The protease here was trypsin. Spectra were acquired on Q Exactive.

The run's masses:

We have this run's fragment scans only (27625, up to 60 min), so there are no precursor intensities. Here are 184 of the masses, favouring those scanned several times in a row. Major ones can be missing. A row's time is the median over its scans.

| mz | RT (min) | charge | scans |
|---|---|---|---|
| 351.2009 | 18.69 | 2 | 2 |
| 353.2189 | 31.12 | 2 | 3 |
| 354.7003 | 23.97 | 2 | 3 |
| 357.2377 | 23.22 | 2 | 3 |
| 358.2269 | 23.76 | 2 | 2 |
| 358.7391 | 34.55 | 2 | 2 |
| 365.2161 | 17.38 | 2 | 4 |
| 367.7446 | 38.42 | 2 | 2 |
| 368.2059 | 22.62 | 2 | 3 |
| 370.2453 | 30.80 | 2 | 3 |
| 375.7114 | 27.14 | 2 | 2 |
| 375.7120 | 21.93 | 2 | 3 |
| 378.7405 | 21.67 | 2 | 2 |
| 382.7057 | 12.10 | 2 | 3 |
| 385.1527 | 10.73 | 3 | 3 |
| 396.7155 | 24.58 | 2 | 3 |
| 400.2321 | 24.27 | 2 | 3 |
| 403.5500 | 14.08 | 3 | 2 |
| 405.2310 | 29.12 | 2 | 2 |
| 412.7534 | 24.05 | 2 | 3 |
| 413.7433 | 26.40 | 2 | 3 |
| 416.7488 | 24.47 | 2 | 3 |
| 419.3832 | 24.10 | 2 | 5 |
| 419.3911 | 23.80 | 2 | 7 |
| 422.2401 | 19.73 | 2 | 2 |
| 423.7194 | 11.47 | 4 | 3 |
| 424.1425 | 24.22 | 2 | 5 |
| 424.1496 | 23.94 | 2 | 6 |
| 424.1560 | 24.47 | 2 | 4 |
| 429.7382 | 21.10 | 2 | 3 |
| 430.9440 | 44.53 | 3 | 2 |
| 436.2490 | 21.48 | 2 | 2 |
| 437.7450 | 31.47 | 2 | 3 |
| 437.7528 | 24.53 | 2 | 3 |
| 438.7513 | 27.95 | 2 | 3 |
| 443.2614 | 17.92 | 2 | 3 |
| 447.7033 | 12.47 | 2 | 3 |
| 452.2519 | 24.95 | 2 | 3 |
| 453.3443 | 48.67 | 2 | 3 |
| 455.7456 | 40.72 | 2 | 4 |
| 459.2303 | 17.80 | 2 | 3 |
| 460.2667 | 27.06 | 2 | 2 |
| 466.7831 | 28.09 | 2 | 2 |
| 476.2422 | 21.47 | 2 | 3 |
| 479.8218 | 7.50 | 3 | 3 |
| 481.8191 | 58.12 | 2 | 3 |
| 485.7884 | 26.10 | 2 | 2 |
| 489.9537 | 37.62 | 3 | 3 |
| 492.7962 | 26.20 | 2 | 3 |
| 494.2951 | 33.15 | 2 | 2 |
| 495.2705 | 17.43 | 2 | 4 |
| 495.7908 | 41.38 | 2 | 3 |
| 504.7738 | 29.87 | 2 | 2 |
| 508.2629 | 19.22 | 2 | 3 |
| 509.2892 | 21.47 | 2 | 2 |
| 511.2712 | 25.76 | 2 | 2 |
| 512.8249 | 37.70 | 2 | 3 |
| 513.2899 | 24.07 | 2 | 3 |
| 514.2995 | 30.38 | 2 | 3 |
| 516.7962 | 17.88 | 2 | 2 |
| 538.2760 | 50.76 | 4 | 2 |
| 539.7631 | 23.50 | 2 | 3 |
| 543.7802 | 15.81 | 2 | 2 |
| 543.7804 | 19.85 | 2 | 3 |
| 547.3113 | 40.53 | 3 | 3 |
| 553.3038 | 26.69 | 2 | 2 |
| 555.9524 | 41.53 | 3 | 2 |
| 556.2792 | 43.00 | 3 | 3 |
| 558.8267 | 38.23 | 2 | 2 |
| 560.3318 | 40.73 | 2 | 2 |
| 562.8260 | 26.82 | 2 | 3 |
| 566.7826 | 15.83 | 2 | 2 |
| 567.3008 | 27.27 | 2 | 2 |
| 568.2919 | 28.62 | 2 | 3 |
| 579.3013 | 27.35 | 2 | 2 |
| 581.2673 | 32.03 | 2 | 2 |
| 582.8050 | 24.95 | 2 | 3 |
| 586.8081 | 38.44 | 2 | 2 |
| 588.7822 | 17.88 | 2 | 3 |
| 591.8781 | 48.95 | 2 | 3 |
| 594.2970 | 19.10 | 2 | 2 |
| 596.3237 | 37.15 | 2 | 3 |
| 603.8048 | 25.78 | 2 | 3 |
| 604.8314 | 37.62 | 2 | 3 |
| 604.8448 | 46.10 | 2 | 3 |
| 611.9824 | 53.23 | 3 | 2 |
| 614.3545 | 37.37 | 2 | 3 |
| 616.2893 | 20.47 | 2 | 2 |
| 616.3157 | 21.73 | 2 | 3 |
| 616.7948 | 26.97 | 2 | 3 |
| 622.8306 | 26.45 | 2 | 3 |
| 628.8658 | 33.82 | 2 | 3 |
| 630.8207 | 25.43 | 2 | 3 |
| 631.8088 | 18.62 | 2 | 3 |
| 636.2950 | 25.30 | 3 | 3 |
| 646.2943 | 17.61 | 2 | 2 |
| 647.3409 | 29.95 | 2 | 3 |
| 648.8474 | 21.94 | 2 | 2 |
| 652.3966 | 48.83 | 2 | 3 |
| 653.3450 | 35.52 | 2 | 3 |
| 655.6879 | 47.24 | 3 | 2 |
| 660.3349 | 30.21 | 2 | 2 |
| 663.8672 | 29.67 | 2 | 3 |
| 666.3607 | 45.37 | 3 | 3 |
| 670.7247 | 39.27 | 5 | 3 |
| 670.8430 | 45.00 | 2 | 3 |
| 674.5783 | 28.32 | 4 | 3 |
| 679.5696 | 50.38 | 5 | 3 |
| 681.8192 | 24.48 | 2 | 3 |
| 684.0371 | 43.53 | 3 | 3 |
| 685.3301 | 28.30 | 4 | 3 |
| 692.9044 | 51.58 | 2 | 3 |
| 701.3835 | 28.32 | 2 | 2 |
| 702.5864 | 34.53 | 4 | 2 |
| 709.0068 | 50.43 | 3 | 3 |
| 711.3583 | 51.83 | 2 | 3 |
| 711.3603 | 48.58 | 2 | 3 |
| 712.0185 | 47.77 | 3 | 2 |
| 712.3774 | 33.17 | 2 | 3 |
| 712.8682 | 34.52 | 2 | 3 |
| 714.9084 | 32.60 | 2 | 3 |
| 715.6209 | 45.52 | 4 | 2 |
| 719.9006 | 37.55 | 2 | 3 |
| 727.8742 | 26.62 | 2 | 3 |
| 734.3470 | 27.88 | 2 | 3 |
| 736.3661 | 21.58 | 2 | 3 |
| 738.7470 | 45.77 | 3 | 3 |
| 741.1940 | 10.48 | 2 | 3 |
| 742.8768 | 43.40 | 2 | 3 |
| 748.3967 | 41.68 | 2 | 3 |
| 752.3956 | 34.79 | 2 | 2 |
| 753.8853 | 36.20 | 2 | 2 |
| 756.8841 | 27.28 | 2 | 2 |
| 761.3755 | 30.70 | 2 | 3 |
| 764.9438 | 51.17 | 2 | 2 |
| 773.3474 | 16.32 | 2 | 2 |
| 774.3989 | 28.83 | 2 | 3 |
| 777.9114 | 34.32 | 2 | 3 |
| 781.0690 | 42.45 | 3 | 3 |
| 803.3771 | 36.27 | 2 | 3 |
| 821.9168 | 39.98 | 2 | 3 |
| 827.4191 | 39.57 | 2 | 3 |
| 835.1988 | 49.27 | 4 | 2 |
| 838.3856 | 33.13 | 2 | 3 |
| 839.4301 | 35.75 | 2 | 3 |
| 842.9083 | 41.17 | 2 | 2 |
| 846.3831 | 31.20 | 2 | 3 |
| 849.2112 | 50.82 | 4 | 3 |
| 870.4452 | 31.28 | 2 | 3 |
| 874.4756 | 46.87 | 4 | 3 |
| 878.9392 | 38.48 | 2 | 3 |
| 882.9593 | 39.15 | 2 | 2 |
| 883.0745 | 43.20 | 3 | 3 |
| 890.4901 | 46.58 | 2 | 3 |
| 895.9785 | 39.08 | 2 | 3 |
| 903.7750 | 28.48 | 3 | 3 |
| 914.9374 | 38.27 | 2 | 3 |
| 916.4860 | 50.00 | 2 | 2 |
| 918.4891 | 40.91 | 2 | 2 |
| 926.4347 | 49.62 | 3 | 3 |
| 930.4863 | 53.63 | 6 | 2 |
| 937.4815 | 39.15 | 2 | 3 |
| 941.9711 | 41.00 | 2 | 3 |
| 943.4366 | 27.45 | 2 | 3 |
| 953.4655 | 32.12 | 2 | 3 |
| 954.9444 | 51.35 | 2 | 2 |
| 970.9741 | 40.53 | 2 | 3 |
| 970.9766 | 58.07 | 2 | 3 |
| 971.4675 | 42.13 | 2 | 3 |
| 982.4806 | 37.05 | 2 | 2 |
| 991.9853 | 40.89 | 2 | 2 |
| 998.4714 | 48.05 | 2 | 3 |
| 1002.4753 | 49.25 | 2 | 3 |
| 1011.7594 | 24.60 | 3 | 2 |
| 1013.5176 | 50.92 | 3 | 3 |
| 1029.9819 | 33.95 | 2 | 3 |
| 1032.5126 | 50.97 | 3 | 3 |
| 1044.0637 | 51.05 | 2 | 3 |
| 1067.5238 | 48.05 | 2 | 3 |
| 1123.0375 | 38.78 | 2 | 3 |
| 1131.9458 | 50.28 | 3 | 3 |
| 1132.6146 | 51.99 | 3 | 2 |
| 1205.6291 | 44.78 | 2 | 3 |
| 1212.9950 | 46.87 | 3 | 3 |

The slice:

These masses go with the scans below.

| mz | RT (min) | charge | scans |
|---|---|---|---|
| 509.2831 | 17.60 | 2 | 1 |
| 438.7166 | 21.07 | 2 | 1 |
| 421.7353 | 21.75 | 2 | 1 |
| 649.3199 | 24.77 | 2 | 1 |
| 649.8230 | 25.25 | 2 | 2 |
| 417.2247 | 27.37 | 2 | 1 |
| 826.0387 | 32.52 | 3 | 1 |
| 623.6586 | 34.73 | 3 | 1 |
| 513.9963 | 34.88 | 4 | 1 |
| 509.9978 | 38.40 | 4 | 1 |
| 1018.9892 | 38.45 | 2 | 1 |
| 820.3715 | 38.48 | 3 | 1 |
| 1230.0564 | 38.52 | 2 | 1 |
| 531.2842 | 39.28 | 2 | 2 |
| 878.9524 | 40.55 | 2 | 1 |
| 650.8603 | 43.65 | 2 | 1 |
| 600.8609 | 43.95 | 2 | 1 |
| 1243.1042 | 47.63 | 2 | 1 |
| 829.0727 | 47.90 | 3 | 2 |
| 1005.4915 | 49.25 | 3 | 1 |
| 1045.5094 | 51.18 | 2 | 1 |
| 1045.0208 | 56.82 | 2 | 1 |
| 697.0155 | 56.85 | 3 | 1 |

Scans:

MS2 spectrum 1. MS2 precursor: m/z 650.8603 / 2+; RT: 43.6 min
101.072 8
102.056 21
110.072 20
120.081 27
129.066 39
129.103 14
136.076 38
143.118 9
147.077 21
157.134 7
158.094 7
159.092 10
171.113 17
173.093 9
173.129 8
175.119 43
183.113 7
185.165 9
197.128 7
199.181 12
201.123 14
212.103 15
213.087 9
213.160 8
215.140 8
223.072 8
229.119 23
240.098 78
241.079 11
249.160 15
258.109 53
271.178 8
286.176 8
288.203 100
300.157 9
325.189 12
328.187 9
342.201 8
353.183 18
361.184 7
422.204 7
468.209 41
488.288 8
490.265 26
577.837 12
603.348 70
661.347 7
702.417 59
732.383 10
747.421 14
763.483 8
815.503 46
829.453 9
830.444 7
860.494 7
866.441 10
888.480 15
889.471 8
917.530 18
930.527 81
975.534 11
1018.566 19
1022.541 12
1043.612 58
Possible peptides:
#1 EQIDLVISDLR (high)
Explained peaks:
101.072	imm(Q)
102.056	a1
158.094	y1-NH3
173.129	int IS-CO
175.119	y1
183.113	int IS-H2O
185.165	int LV-CO
201.123	int IS
213.160	int LV
229.119	int ID
240.098	b2-H2O
241.079	b2-NH3
258.109	b2
271.178	y2-NH3
288.203	y2
328.187	int DLV
342.201	int IDL
353.183	b3-H2O
468.209	b4-H2O
490.265	y4
603.348	y5
702.417	y6
815.503	y7
930.527	y8
1043.612	y9

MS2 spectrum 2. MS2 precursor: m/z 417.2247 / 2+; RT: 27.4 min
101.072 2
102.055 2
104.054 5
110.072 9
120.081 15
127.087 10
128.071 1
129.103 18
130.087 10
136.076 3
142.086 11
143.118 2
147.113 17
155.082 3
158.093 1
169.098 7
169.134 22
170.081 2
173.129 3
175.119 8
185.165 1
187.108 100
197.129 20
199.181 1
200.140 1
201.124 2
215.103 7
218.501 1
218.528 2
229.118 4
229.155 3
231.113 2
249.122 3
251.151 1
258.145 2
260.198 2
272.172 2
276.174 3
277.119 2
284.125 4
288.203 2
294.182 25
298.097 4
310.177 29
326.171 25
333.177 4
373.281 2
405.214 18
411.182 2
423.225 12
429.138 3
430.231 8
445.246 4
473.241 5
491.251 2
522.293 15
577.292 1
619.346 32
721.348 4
Possible peptides:
#1 DVPVEFK (medium)
Explained peaks:
102.055	imm(E)
120.081	imm(F)
129.103	y1-H2O
130.087	y1-NH3
147.113	y1
169.134	int VP-CO
187.108	a2
197.129	int VP
201.124	int VE-CO
215.103	b2
229.118	int VE
249.122	int EF-CO
277.119	int EF
294.182	y2
310.177	y5^2
326.171	int PVE
405.214	y3-H2O
423.225	y3
473.241	int PVEF
522.293	y4
619.346	y5

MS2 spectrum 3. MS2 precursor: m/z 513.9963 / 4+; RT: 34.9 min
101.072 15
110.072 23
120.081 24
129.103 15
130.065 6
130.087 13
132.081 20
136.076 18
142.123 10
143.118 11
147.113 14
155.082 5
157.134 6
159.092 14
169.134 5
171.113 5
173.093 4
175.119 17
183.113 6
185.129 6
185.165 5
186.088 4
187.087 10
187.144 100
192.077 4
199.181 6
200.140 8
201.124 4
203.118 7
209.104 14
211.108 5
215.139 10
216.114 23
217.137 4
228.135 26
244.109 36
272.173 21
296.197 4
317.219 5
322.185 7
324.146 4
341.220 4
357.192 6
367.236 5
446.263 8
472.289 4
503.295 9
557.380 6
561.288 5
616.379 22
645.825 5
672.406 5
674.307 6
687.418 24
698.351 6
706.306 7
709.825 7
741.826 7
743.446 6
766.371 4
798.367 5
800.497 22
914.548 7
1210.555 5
Possible peptides:
#1 TIGWIAHWNEM(+15.99)HDEGIK (high)
Explained peaks:
110.072	imm(H)
129.103	y1-H2O
130.087	y1-NH3
147.113	y1
159.092	imm(W)
187.144	a2
215.139	b2
317.219	y3
322.185	int IAH
357.192	int IGW
446.263	y4
561.288	y5
674.307	y11-CH4SO^2
698.351	y6
706.306	y11^2
709.825	y12-CH4SO^2
741.826	y12^2
766.371	y13-CH4SO^2
798.367	y13^2
1210.555	y10-CH4SO

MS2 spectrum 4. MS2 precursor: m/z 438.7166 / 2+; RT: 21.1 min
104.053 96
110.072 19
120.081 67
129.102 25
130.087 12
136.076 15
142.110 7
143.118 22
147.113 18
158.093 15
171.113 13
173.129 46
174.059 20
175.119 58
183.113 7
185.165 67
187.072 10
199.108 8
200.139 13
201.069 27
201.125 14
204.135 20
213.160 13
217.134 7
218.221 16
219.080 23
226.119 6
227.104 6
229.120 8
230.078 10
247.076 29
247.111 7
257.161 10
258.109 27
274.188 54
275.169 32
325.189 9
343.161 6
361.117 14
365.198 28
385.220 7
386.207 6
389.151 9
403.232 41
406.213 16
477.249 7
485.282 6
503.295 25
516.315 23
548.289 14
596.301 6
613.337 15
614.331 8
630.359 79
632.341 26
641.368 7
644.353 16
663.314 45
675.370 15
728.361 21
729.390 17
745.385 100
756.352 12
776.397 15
Possible peptides:
#1 MDNIEVR (high)
Explained peaks:
104.053	imm(M)
158.093	y1-NH3
175.119	y1
201.125	int EV-CO
219.080	a2
229.120	int EV
230.078	int DN
247.076	b2
257.161	y2-NH3
274.188	y2
343.161	int DNI
361.117	b3
385.220	y3-H2O
386.207	y3-NH3
403.232	y3
516.315	y4
613.337	y5-NH3
630.359	y5
728.361	y6-NH3
745.385	y6
Further peaks fit a co-eluting peptide: VLDAAMAGK, 2+, precursor 438.24. Ions: y1 147.113, y2 204.135, b2 213.160, y3 275.169, y4 406.213, y5 477.249, y6 548.289, y7 663.314, y8 776.397

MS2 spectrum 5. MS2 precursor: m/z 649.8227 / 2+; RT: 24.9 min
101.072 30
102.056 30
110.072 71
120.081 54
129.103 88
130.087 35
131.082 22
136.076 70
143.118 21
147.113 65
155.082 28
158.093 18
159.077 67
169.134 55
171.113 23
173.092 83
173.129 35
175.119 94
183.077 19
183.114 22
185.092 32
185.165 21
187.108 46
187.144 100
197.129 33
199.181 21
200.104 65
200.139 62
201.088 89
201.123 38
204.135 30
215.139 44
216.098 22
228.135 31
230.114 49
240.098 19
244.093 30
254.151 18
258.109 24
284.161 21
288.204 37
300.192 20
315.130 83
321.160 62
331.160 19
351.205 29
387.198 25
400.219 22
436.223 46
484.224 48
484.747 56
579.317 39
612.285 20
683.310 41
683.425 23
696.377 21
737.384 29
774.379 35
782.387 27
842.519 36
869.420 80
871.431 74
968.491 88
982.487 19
Possible peptides:
#1 AENISVAQYC(+71.04)K selected as M+2 (high)
Explained peaks:
101.072	imm(Q)
102.056	imm(E)
129.103	y1-H2O
130.087	y1-NH3
136.076	imm(Y)
147.113	y1
173.092	a2
183.077	b2-H2O
201.088	b2
300.192	int ISV
315.130	b3
321.160	y2
484.224	y3
612.285	y4
782.387	y6
869.420	y7

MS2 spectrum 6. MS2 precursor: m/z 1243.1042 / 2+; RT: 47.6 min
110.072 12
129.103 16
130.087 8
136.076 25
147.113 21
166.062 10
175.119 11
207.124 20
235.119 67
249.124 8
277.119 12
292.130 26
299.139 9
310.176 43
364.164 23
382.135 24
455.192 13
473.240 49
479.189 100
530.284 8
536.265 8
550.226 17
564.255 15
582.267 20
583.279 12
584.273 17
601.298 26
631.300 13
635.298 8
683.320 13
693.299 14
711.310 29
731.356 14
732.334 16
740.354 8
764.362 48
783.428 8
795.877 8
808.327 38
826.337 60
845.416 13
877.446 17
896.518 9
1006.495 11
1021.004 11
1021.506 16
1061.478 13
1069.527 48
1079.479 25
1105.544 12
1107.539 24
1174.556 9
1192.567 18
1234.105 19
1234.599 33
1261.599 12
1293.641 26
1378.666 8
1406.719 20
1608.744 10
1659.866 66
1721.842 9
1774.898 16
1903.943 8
Possible peptides:
#1 EFAPHEDPGVISVTEIYQYYK (high)
Explained peaks:
110.072	imm(H)
129.103	y1-H2O
130.087	y1-NH3
136.076	imm(Y)
147.113	y1
207.124	int PH-CO
235.119	int PH
249.124	a2
277.119	b2
292.130	int YQ
310.176	y2
364.164	int PHE
382.135	int HED
455.192	int YQY
473.240	y3
479.189	int PHED
564.255	b5-H2O
582.267	b5
584.273	y4-NH3
601.298	y4
631.300	b12-H2O^2
683.320	a6
693.299	b6-H2O
711.310	b6
731.356	b14-H2O^2
740.354	b14^2
764.362	y5
795.877	b15-H2O^2
808.327	b7-H2O
826.337	b7
877.446	y6
1006.495	y7
1021.004	y17^2
1021.506	y17^2 iso1
1061.478	b10-H2O
1069.527	y18^2
1079.479	b10
1107.539	y8
1174.556	b11-H2O
1192.567	b11
1234.105	parent-H2O^2
1234.599	parent-H2O^2 iso1
1293.641	y10
1378.666	b13
1406.719	y11
1608.744	b15
1659.866	y14
1721.842	b16
1774.898	y15
1903.943	y16

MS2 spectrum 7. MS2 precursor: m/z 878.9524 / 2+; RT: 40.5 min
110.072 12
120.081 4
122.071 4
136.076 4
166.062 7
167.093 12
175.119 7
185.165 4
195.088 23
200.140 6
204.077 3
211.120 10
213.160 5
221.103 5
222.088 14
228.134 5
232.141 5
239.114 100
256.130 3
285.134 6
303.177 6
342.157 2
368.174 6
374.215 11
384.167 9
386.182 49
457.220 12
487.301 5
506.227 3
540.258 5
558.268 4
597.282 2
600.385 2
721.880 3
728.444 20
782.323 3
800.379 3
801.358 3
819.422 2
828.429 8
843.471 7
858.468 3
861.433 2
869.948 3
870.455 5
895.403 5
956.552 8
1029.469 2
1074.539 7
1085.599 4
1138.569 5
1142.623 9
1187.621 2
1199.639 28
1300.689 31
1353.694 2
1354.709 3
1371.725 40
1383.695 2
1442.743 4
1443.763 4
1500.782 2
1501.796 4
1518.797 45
Possible peptides:
#1 THFATGGELDQLLAAGR (high)
Explained peaks:
110.072	imm(H)
120.081	imm(F)
175.119	y1
211.120	a2
221.103	b2-H2O
232.141	y2
239.114	b2
285.134	int HF
303.177	y3
368.174	b3-H2O
374.215	y4
386.182	b3
457.220	b4
487.301	y5
506.227	b10-H2O^2
540.258	b5-H2O
558.268	b5
597.282	b6-H2O
600.385	y6
728.444	y7
801.358	b8
819.422	y16-H2O^2
828.429	y16^2
843.471	y8
869.948	parent-H2O^2
870.455	parent-H2O^2 iso1
956.552	y9
1029.469	b10
1085.599	y10
1142.623	y11
1199.639	y12
1300.689	y13
1354.709	y14-NH3
1371.725	y14
1383.695	b13
1500.782	y15-H2O
1501.796	y15-H2O iso1
1518.797	y15

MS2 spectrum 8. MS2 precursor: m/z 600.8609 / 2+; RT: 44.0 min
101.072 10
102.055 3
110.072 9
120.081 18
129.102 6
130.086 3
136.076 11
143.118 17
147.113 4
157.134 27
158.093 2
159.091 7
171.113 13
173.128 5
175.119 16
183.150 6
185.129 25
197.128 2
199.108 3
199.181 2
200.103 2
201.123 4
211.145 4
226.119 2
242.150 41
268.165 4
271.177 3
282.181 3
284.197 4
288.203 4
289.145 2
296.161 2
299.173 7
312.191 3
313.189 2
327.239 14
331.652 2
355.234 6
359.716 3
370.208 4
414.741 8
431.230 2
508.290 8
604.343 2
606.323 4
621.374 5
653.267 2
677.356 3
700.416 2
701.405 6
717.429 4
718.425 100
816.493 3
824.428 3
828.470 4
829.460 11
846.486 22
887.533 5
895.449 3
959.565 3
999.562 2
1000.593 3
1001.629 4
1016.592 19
Possible peptides:
#1 ALGLQPLGYLR (high)
Explained peaks:
101.072	imm(Q)
136.076	imm(Y)
143.118	int LG-CO
157.134	a2
158.093	y1-NH3
171.113	int LG
175.119	y1
183.150	int PL-CO
185.129	b2
211.145	int PL
226.119	int QP
242.150	b3
268.165	int PLG
271.177	y2-NH3
284.197	int LGL
288.203	y2
299.173	int GLQ
327.239	a4
355.234	b4
359.716	y6^2
431.230	int PLGY
508.290	y4
604.343	y5-NH3
621.374	y5
701.405	y6-NH3
718.425	y6
829.460	y7-NH3
846.486	y7
959.565	y8
999.562	y9-NH3
1016.592	y9
Further peaks fit a co-eluting peptide: TPLAVLQSTLR, 2+, precursor 599.86. Ions: b2 199.108, b3 312.191, y6 717.429, y7 816.493, y8 887.533

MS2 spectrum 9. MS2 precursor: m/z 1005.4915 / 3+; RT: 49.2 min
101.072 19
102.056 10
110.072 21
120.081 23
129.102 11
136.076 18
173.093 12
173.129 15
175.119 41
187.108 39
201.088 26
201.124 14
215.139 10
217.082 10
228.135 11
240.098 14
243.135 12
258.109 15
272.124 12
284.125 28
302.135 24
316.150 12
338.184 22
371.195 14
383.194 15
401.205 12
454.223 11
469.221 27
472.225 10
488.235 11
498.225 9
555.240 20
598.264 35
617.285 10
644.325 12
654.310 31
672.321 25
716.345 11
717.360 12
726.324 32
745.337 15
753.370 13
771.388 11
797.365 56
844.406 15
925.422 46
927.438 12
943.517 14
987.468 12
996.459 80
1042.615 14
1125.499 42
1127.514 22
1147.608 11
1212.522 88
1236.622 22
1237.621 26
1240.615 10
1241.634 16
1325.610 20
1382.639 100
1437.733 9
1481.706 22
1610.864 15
Possible peptides: unknown

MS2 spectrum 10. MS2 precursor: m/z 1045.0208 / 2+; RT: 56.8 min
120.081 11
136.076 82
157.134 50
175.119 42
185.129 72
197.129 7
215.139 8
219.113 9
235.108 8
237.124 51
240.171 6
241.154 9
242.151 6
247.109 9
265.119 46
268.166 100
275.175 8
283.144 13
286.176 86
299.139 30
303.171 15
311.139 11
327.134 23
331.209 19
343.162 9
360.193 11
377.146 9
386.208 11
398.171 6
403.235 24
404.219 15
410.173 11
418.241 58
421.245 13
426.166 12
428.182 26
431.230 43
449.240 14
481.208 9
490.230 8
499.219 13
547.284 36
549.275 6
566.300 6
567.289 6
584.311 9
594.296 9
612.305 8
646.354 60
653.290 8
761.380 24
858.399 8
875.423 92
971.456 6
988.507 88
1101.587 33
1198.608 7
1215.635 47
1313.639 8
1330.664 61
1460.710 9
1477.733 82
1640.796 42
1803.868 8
Possible peptides:
#1 ALTYYFDNLINDVESGVR (high)
Explained peaks:
120.081	imm(F)
136.076	imm(Y)
157.134	a2
175.119	y1
185.129	b2
197.129	int LT-H2O
215.139	int LT
237.124	int TY-CO
247.109	int TY-H2O
265.119	int TY
268.166	b3-H2O
283.144	int YF-CO
286.176	b3
299.139	int YY-CO
311.139	int YF
327.134	int YY
331.209	y3
343.162	int DNL
377.146	int FDN
410.173	int TYY-H2O
418.241	y4
421.245	a4
426.166	int YFD
428.182	int TYY
431.230	b4-H2O
449.240	b4
490.230	int FDNL
547.284	y5
584.311	a5
594.296	b5-H2O
612.305	b5
646.354	y6
761.380	y7
858.399	y8-NH3
875.423	y8
988.507	y9
1101.587	y10
1198.608	y11-NH3
1215.635	y11
1313.639	y12-NH3
1330.664	y12
1460.710	y13-NH3
1477.733	y13
1640.796	y14
1803.868	y15

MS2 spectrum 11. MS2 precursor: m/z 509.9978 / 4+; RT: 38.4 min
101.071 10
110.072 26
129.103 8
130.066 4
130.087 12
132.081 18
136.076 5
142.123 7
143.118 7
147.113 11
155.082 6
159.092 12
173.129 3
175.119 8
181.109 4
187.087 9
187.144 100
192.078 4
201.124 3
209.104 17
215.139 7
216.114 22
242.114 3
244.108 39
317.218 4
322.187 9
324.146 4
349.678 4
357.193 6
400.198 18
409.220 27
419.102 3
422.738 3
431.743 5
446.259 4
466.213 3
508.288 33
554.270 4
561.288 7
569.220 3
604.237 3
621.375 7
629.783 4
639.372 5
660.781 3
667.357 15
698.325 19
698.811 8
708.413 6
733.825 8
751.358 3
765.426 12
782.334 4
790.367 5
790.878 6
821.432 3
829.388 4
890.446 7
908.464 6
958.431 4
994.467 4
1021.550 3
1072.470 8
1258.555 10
Against scan 3, the neutral mass is about 15.99 Da lighter. Recurring here: that scan's b2, y1, y3, y4 and y5. Moved by the same mass, divided by the ion's charge: scan 3's y12^2 to 733.825, y13^2 to 790.367.
Possible peptides:
#1 TIGWIAHWNEMHDEGIK (high)
Explained peaks:
110.072	imm(H)
129.103	y1-H2O
130.087	y1-NH3
147.113	y1
159.092	imm(W)
187.144	a2
215.139	b2
317.218	y3
349.678	y6^2
357.193	int IGW
446.259	y4
561.288	y5
629.783	y10^2
733.825	y12^2
790.367	y13^2
829.388	y7
958.431	y8
1072.470	y9
1258.555	y10
Further peaks fit a co-eluting peptide: YVHPGLPGSLVSFR, 3+, precursor 510.28. Ions: y1 175.119, y2 322.187, b3 400.198, y3 409.220, y4 508.288, b5 554.270, y5 621.375, b6 667.357, y7 765.426, b8 821.432, b9 908.464, b10 1021.550

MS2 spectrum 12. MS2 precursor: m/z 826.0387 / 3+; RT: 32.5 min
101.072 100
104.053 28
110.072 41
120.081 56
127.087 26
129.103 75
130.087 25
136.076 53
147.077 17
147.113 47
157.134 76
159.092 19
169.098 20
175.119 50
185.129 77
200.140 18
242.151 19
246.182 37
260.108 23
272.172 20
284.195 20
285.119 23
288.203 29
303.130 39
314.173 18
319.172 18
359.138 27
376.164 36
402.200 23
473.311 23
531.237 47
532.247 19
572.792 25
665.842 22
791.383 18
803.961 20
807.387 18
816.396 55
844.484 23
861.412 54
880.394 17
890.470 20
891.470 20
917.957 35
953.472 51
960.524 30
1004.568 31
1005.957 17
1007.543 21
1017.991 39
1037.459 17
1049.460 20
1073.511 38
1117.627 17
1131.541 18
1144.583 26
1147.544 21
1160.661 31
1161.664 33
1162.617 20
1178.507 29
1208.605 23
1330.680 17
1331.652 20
Possible peptides:
#1 SSQVWEGHDM(+15.99)DHYADDVAAVVK selected as M+1 (low)
Explained peaks:
101.072	imm(Q)
104.053	imm(M)
110.072	imm(H)
129.103	y1-H2O
130.087	y1-NH3
136.076	imm(Y)
147.077	a2
147.113	y1
159.092	imm(W)
246.182	y2
285.119	b3-H2O
303.130	b3
402.200	b4
1037.459	y18^2

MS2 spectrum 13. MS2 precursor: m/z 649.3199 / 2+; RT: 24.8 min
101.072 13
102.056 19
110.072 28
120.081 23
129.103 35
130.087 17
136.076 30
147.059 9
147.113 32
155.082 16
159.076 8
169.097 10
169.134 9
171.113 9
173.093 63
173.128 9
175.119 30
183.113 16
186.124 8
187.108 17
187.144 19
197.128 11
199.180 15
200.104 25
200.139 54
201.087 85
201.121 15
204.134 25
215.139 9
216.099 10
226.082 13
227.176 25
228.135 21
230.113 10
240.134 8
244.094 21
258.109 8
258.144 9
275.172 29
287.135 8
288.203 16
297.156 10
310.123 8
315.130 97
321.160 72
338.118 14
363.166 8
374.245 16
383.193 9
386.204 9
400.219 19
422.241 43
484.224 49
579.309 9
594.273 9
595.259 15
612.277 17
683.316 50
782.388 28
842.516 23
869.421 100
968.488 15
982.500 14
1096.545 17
Possible peptides:
#1 AENISVAQYC(+71.04)K selected as M+1 (high)
Explained peaks:
101.072	imm(Q)
102.056	imm(E)
129.103	y1-H2O
130.087	y1-NH3
136.076	imm(Y)
147.113	y1
169.097	int SV-H2O
171.113	int VA
173.093	a2
187.108	int SV
200.104	int AQ
200.139	int NI-CO
201.087	b2
216.099	int EN-CO
226.082	int EN-H2O
228.135	int NI
240.134	int SVA-H2O
244.094	int EN
258.144	int SVA
287.135	a3
310.123	int YC(+71.04)-CO
315.130	b3
321.160	y2
338.118	int YC(+71.04)
363.166	int AQY
386.204	int SVAQ
484.224	y3
594.273	y4-H2O
595.259	y4-NH3
612.277	y4
683.316	y5
782.388	y6
869.421	y7
982.500	y8
1096.545	y9

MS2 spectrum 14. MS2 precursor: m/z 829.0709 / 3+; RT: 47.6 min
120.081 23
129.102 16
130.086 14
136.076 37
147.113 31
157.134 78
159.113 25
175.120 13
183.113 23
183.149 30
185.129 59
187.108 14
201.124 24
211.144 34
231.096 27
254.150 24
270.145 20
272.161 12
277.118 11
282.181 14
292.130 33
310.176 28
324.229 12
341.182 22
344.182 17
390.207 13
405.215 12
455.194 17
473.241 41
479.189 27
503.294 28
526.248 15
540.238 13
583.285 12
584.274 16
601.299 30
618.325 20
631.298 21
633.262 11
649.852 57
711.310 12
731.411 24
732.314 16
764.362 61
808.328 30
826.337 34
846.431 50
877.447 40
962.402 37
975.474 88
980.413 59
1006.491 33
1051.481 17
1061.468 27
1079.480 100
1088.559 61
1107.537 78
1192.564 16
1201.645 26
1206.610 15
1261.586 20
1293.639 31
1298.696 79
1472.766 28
The same neutral mass as scan 6, in a different charge state and at about the same time. Shared peaks include scan 6's y2, y3, y4, y5, y6, y7, y8 and y10.
Possible peptides:
#1 EFAPHEDPGVISVTEIYQYYK (high)
Explained peaks:
120.081	imm(F)
129.102	y1-H2O
130.086	y1-NH3
136.076	imm(Y)
147.113	y1
159.113	int SV-CO
183.113	int IS-H2O
187.108	int SV
201.124	int IS
231.096	int TE
254.150	int PGV
277.118	b2
292.130	int YQ
310.176	y2
344.182	int TEI
405.215	int IYQ
455.194	int YQY
473.241	y3
479.189	int PHED
583.285	y4-H2O
584.274	y4-NH3
601.299	y4
631.298	b12-H2O^2
633.262	int PHEDPG
711.310	b6
764.362	y5
808.328	b7-H2O
826.337	b7
877.447	y6
962.402	b9-H2O
980.413	b9
1006.491	y7
1051.481	a10
1061.468	b10-H2O
1079.480	b10
1107.537	y8
1192.564	b11
1206.610	y9
1261.586	b12-H2O
1293.639	y10

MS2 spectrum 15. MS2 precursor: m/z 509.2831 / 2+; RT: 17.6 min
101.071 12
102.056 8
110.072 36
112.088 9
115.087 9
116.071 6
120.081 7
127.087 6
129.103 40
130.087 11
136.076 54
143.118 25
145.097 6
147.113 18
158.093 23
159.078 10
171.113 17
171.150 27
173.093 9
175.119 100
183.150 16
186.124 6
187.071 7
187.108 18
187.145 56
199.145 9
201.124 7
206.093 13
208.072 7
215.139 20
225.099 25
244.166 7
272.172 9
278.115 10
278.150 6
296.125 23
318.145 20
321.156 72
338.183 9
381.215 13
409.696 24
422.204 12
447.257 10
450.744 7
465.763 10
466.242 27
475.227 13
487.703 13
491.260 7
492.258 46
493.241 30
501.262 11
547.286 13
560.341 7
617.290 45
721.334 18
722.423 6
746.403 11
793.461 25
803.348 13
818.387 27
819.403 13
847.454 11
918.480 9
Possible peptides:
#1 VATGEITQAK (fairly high)
Explained peaks:
101.071	imm(Q)
102.056	imm(E)
129.103	y1-H2O
130.087	y1-NH3
143.118	a2
147.113	y1
171.113	b2
201.124	y2-NH3
244.166	a3
447.257	y4
450.744	y9-H2O^2
560.341	y5
746.403	y7
847.454	y8

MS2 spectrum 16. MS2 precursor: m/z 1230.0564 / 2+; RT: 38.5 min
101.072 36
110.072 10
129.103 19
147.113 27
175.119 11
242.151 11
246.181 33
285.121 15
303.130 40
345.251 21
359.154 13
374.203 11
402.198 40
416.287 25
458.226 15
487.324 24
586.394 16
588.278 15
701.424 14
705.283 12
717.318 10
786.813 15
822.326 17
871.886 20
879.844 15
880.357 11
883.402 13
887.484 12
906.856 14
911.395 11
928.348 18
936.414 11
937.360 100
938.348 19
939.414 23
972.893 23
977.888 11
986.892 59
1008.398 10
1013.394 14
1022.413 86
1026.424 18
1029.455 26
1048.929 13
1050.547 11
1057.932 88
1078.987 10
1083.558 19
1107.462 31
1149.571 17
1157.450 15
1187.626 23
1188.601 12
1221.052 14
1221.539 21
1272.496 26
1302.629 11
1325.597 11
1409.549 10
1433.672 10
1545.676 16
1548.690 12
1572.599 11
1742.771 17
Possible peptides:
#1 SSQVWEGHDMDHYADDVAAVVK (high)
Explained peaks:
101.072	imm(Q)
110.072	imm(H)
129.103	y1-H2O
147.113	y1
242.151	int VAA
246.181	y2
285.121	b3-H2O
303.130	b3
345.251	y3
374.203	a4
402.198	b4
416.287	y4
487.324	y5
586.394	y6
588.278	b5
701.424	y7
705.283	b12^2
717.318	b6
786.813	b13^2
822.326	b14^2
871.886	y16^2
879.844	b15^2
883.402	a8
887.484	y9
911.395	b8
928.348	b16-H2O^2
936.414	y17^2
937.360	b16^2
977.888	b17-H2O^2
986.892	b17^2
1013.394	b18-H2O^2
1022.413	b18^2
1026.424	b9
1029.455	y18^2
1048.929	b19-H2O^2
1050.547	y10
1057.932	b19^2
1078.987	y19^2
1107.462	b20^2
1221.052	parent-H2O^2
1221.539	parent-NH3^2
1272.496	b11
1302.629	y12
1409.549	b12
1433.672	y13
1548.690	y14
1572.599	b13
1742.771	y16

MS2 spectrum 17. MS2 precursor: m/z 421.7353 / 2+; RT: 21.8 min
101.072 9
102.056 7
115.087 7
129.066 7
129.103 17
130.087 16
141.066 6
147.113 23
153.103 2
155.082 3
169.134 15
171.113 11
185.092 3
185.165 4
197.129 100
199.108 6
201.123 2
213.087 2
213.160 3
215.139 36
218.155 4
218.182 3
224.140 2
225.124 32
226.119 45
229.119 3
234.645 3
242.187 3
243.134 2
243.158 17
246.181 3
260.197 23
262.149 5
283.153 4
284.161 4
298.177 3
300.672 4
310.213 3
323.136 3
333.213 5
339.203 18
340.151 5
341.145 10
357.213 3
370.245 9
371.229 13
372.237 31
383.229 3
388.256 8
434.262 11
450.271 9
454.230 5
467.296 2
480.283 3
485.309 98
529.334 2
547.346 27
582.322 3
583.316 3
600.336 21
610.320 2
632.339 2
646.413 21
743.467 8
Possible peptides:
#1 ELDPQLK (high)
Explained peaks:
101.072	imm(Q)
102.056	a1
129.103	y1-H2O
130.087	y1-NH3
147.113	y1
185.092	int DP-CO
201.123	int LD-CO
213.087	int DP
215.139	a2
225.124	b2-H2O
226.119	int PQ
229.119	int LD
234.645	y4-NH3^2
242.187	y2-H2O
243.134	b2
243.158	y4^2
260.197	y2
300.672	y5^2
339.203	int PQL
340.151	b3-H2O
341.145	int DPQ
357.213	y6^2
370.245	y3-H2O
371.229	y3-NH3
388.256	y3
454.230	int LDPQ
467.296	y4-H2O
485.309	y4
582.322	y5-H2O
600.336	y5

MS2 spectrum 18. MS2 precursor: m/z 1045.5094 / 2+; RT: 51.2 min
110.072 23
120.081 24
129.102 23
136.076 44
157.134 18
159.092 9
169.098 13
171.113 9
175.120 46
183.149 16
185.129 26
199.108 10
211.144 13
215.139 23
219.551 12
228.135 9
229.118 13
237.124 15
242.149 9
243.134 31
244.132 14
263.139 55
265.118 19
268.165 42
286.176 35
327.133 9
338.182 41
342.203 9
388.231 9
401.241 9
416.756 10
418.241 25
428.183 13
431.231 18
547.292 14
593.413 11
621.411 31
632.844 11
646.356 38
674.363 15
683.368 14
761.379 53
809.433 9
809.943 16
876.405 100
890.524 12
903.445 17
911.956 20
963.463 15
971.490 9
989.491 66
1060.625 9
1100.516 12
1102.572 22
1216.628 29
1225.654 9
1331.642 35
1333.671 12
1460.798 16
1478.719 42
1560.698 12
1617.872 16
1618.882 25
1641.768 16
Compared with scan 10, this peptide measures about 0.98 Da heavier. Recurring here: that scan's b2, b3, y1, y4, y5, y6 and y7. Shifted by that mass: scan 10's y8 to 876.405, y9 to 989.491, y10 to 1102.572, y11 to 1216.628, y12 to 1331.642.
Possible peptides:
#1 ALTYYFDNLIN(+0.98)DVESGVR (high)
Explained peaks:
120.081	imm(F)
136.076	imm(Y)
157.134	a2
175.120	y1
185.129	b2
215.139	int LT
228.135	int NL
229.118	int IN(+0.98)
237.124	int TY-CO
265.118	int TY
268.165	b3-H2O
286.176	b3
327.133	int YY
342.203	int LIN(+0.98)
418.241	y4
428.183	int TYY
431.231	b4-H2O
547.292	y5
646.356	y6
761.379	y7
876.405	y8
971.490	y9-H2O
989.491	y9
1102.572	y10
1216.628	y11
1331.642	y12
1478.719	y13
1641.768	y14

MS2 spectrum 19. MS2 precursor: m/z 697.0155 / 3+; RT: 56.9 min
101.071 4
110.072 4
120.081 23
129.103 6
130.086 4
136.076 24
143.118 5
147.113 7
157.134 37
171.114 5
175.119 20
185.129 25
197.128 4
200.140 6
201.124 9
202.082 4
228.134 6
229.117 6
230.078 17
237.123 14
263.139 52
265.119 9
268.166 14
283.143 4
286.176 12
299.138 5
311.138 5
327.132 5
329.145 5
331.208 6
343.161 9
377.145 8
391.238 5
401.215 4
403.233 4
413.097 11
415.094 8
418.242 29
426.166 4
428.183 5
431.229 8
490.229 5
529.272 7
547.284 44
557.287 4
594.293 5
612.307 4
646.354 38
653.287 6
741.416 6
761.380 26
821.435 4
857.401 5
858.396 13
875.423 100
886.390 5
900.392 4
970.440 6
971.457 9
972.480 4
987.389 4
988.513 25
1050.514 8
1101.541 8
Same neutral mass as scan 10, in a different charge state and at about the same time. Shared peaks include scan 10's y1, y3, y4, y5, y6, y7, y8 and y9.
Possible peptides:
#1 ALTYYFDNLINDVESGVR (high)
Explained peaks:
120.081	imm(F)
136.076	imm(Y)
157.134	a2
175.119	y1
185.129	b2
200.140	int NL-CO
201.124	int VE-CO
202.082	int DN-CO
228.134	int NL
229.117	int VE
230.078	int DN
237.123	int TY-CO
265.119	int TY
268.166	b3-H2O
283.143	int YF-CO
286.176	b3
299.138	int YY-CO
311.138	int YF
327.132	int YY
329.145	int NDV
331.208	y3
343.161	int DNL
377.145	int FDN
401.215	y4-NH3
418.242	y4
426.166	int YFD
428.183	int TYY
431.229	b4-H2O
490.229	int FDNL
529.272	y5-H2O
547.284	y5
594.293	b5-H2O
612.307	b5
646.354	y6
761.380	y7
858.396	y8-NH3
875.423	y8
970.440	b8-H2O
988.513	y9

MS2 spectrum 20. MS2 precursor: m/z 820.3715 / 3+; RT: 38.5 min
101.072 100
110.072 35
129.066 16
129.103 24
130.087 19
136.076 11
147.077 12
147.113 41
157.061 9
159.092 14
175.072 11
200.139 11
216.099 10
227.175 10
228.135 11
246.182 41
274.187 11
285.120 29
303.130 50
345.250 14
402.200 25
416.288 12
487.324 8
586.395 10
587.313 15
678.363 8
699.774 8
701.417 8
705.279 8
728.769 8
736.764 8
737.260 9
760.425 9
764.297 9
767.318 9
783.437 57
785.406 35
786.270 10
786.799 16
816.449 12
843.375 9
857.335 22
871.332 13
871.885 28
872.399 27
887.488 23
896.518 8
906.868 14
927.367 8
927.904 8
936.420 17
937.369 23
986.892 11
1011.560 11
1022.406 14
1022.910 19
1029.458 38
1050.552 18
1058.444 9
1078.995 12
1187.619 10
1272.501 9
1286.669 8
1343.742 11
Same neutral mass as scan 16, at another charge and at about the same time. Shared peaks include scan 16's y6, y7, y9, y10, y16^2, y17^2, y18^2 and y19^2.
Possible peptides:
#1 SSQVWEGHDMDHYADDVAAVVK (high)
Explained peaks:
101.072	imm(Q)
110.072	imm(H)
129.103	y1-H2O
130.087	y1-NH3
136.076	imm(Y)
147.077	a2
147.113	y1
157.061	b2-H2O
159.092	imm(W)
175.072	b2
200.139	int QV-CO
216.099	int SQ
228.135	int QV
246.182	y2
285.120	b3-H2O
303.130	b3
345.250	y3
402.200	b4
416.288	y4
487.324	y5
586.395	y6
701.417	y7
705.279	b12^2
786.799	b13^2
816.449	y8
843.375	y15^2
871.332	b15-NH3^2
871.885	y16^2
887.488	y9
927.904	y17-NH3^2
936.420	y17^2
937.369	b16^2
986.892	b17^2
1022.406	b18^2
1022.910	b18^2 iso1
1029.458	y18^2
1050.552	y10
1078.995	y19^2
1187.619	y11
1272.501	b11

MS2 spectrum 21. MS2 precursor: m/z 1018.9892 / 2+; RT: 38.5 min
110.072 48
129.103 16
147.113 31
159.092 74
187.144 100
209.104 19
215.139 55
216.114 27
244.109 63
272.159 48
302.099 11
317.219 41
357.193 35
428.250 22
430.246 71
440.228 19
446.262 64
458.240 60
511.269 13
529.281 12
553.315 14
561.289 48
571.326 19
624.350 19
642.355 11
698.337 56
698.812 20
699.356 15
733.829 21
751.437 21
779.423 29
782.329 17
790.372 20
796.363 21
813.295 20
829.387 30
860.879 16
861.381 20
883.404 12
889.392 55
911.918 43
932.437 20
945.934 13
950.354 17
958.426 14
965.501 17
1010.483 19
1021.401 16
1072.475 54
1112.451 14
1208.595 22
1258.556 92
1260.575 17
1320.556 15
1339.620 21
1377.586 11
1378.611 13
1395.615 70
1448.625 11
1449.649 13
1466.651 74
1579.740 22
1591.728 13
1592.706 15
The same neutral mass as scan 11, at another charge and at about the same time. Recurring here: that scan's y4, y5, y7, y8, y9, y10, y12^2 and y13^2.
Possible peptides:
#1 TIGWIAHWNEMHDEGIK (high)
Explained peaks:
110.072	imm(H)
129.103	y1-H2O
147.113	y1
159.092	imm(W)
187.144	a2
209.104	int AH
215.139	b2
216.114	int GW-CO
244.109	int GW
272.159	b3
302.099	int DEG
317.219	y3
357.193	int IGW
428.250	y4-H2O
430.246	a4
440.228	b4-H2O
446.262	y4
458.240	b4
553.315	b5-H2O
561.289	y5
571.326	b5
624.350	b6-H2O
733.829	y12^2
779.423	b7
790.372	y13^2
796.363	b13^2
829.387	y7
860.879	b14^2
861.381	b14^2 iso1
883.404	y14^2
889.392	b15^2
911.918	y15^2
945.934	b16^2
958.426	y8
965.501	b8
1010.483	parent-NH3^2
1072.475	y9
1208.595	b10
1258.556	y10
1339.620	b11
1395.615	y11
1466.651	y12
1579.740	y13
1591.728	b13

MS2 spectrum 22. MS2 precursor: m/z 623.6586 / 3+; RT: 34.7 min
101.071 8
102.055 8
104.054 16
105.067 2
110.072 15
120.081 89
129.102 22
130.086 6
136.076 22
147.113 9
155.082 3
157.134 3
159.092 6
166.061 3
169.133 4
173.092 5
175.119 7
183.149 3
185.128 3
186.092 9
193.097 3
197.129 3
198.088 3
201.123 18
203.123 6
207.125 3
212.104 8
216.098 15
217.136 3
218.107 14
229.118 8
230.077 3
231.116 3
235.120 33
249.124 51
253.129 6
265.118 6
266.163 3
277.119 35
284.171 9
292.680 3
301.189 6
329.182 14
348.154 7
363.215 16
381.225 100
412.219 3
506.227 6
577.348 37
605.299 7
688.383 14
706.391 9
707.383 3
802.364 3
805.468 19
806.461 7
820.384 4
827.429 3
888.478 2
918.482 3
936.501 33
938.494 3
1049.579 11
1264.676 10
Possible peptides:
#1 FEATGVSQIMVEPVPHK (high)
Explained peaks:
101.071	imm(Q)
102.055	imm(E)
104.054	imm(M)
110.072	imm(H)
120.081	imm(F)
129.102	y1-H2O
130.086	y1-NH3
147.113	y1
155.082	int AT-H2O
169.133	int PV-CO
173.092	int AT
197.129	int PV
198.088	int SQ-H2O
201.123	int VE-CO
203.123	int MV-CO
207.125	int PH-CO
216.098	int SQ
229.118	int VE
231.116	int MV
235.120	int PH
249.124	a2
266.163	y2-H2O
277.119	b2
284.171	y2
329.182	int SQI
348.154	b3
363.215	y3-H2O
381.225	y3
506.227	b5
577.348	y5
605.299	b6
688.383	y6-H2O
706.391	y6
802.364	b8-H2O
805.468	y7
820.384	b8
918.482	y8-H2O
936.501	y8
1049.579	y9
1264.676	y11

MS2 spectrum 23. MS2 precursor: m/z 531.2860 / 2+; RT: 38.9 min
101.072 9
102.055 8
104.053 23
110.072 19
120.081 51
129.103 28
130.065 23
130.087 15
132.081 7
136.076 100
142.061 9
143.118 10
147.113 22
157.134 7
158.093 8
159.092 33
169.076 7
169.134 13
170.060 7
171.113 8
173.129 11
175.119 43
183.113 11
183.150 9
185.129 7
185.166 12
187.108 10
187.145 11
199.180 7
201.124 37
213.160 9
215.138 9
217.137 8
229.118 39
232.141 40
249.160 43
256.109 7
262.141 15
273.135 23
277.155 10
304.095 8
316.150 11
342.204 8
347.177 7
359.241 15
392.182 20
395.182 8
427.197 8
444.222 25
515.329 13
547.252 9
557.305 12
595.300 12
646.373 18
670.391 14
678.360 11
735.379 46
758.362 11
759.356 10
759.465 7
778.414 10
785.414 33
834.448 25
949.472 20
Possible peptides:
#1 YLDLLPDGR (high)
Explained peaks:
136.076	imm(Y)
158.093	y1-NH3
175.119	y1
232.141	y2
249.160	a2
277.155	b2
342.204	int LDL
392.182	b3
427.197	y4-NH3
444.222	y4
557.305	y5
670.391	y6
785.414	y7

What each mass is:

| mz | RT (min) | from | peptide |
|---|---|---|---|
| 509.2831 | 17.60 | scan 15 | VATGEITQAK |
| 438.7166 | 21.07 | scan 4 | MDNIEVR |
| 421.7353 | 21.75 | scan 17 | ELDPQLK |
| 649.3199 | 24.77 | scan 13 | AENISVAQYC(+71.04)K selected as M+1 |
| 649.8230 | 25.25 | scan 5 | AENISVAQYC(+71.04)K selected as M+2 |
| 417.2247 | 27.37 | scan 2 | DVPVEFK (uncertain) |
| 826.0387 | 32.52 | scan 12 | SSQVWEGHDM(+15.99)DHYADDVAAVVK selected as M+1 (uncertain) |
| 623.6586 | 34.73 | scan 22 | FEATGVSQIMVEPVPHK |
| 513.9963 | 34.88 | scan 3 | TIGWIAHWNEM(+15.99)HDEGIK |
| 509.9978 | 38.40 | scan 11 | TIGWIAHWNEMHDEGIK |
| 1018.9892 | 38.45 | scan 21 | TIGWIAHWNEMHDEGIK |
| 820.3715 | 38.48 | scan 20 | SSQVWEGHDMDHYADDVAAVVK |
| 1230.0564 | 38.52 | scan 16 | SSQVWEGHDMDHYADDVAAVVK |
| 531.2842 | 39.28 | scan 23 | YLDLLPDGR |
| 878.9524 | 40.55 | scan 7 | THFATGGELDQLLAAGR |
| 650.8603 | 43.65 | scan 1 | EQIDLVISDLR |
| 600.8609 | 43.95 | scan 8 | ALGLQPLGYLR |
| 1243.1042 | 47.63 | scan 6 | EFAPHEDPGVISVTEIYQYYK |
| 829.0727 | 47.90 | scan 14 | EFAPHEDPGVISVTEIYQYYK |
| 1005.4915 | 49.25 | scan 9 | unlabelled |
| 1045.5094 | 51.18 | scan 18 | ALTYYFDNLIN(+0.98)DVESGVR |
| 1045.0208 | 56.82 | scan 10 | ALTYYFDNLINDVESGVR |
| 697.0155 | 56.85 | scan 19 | ALTYYFDNLINDVESGVR |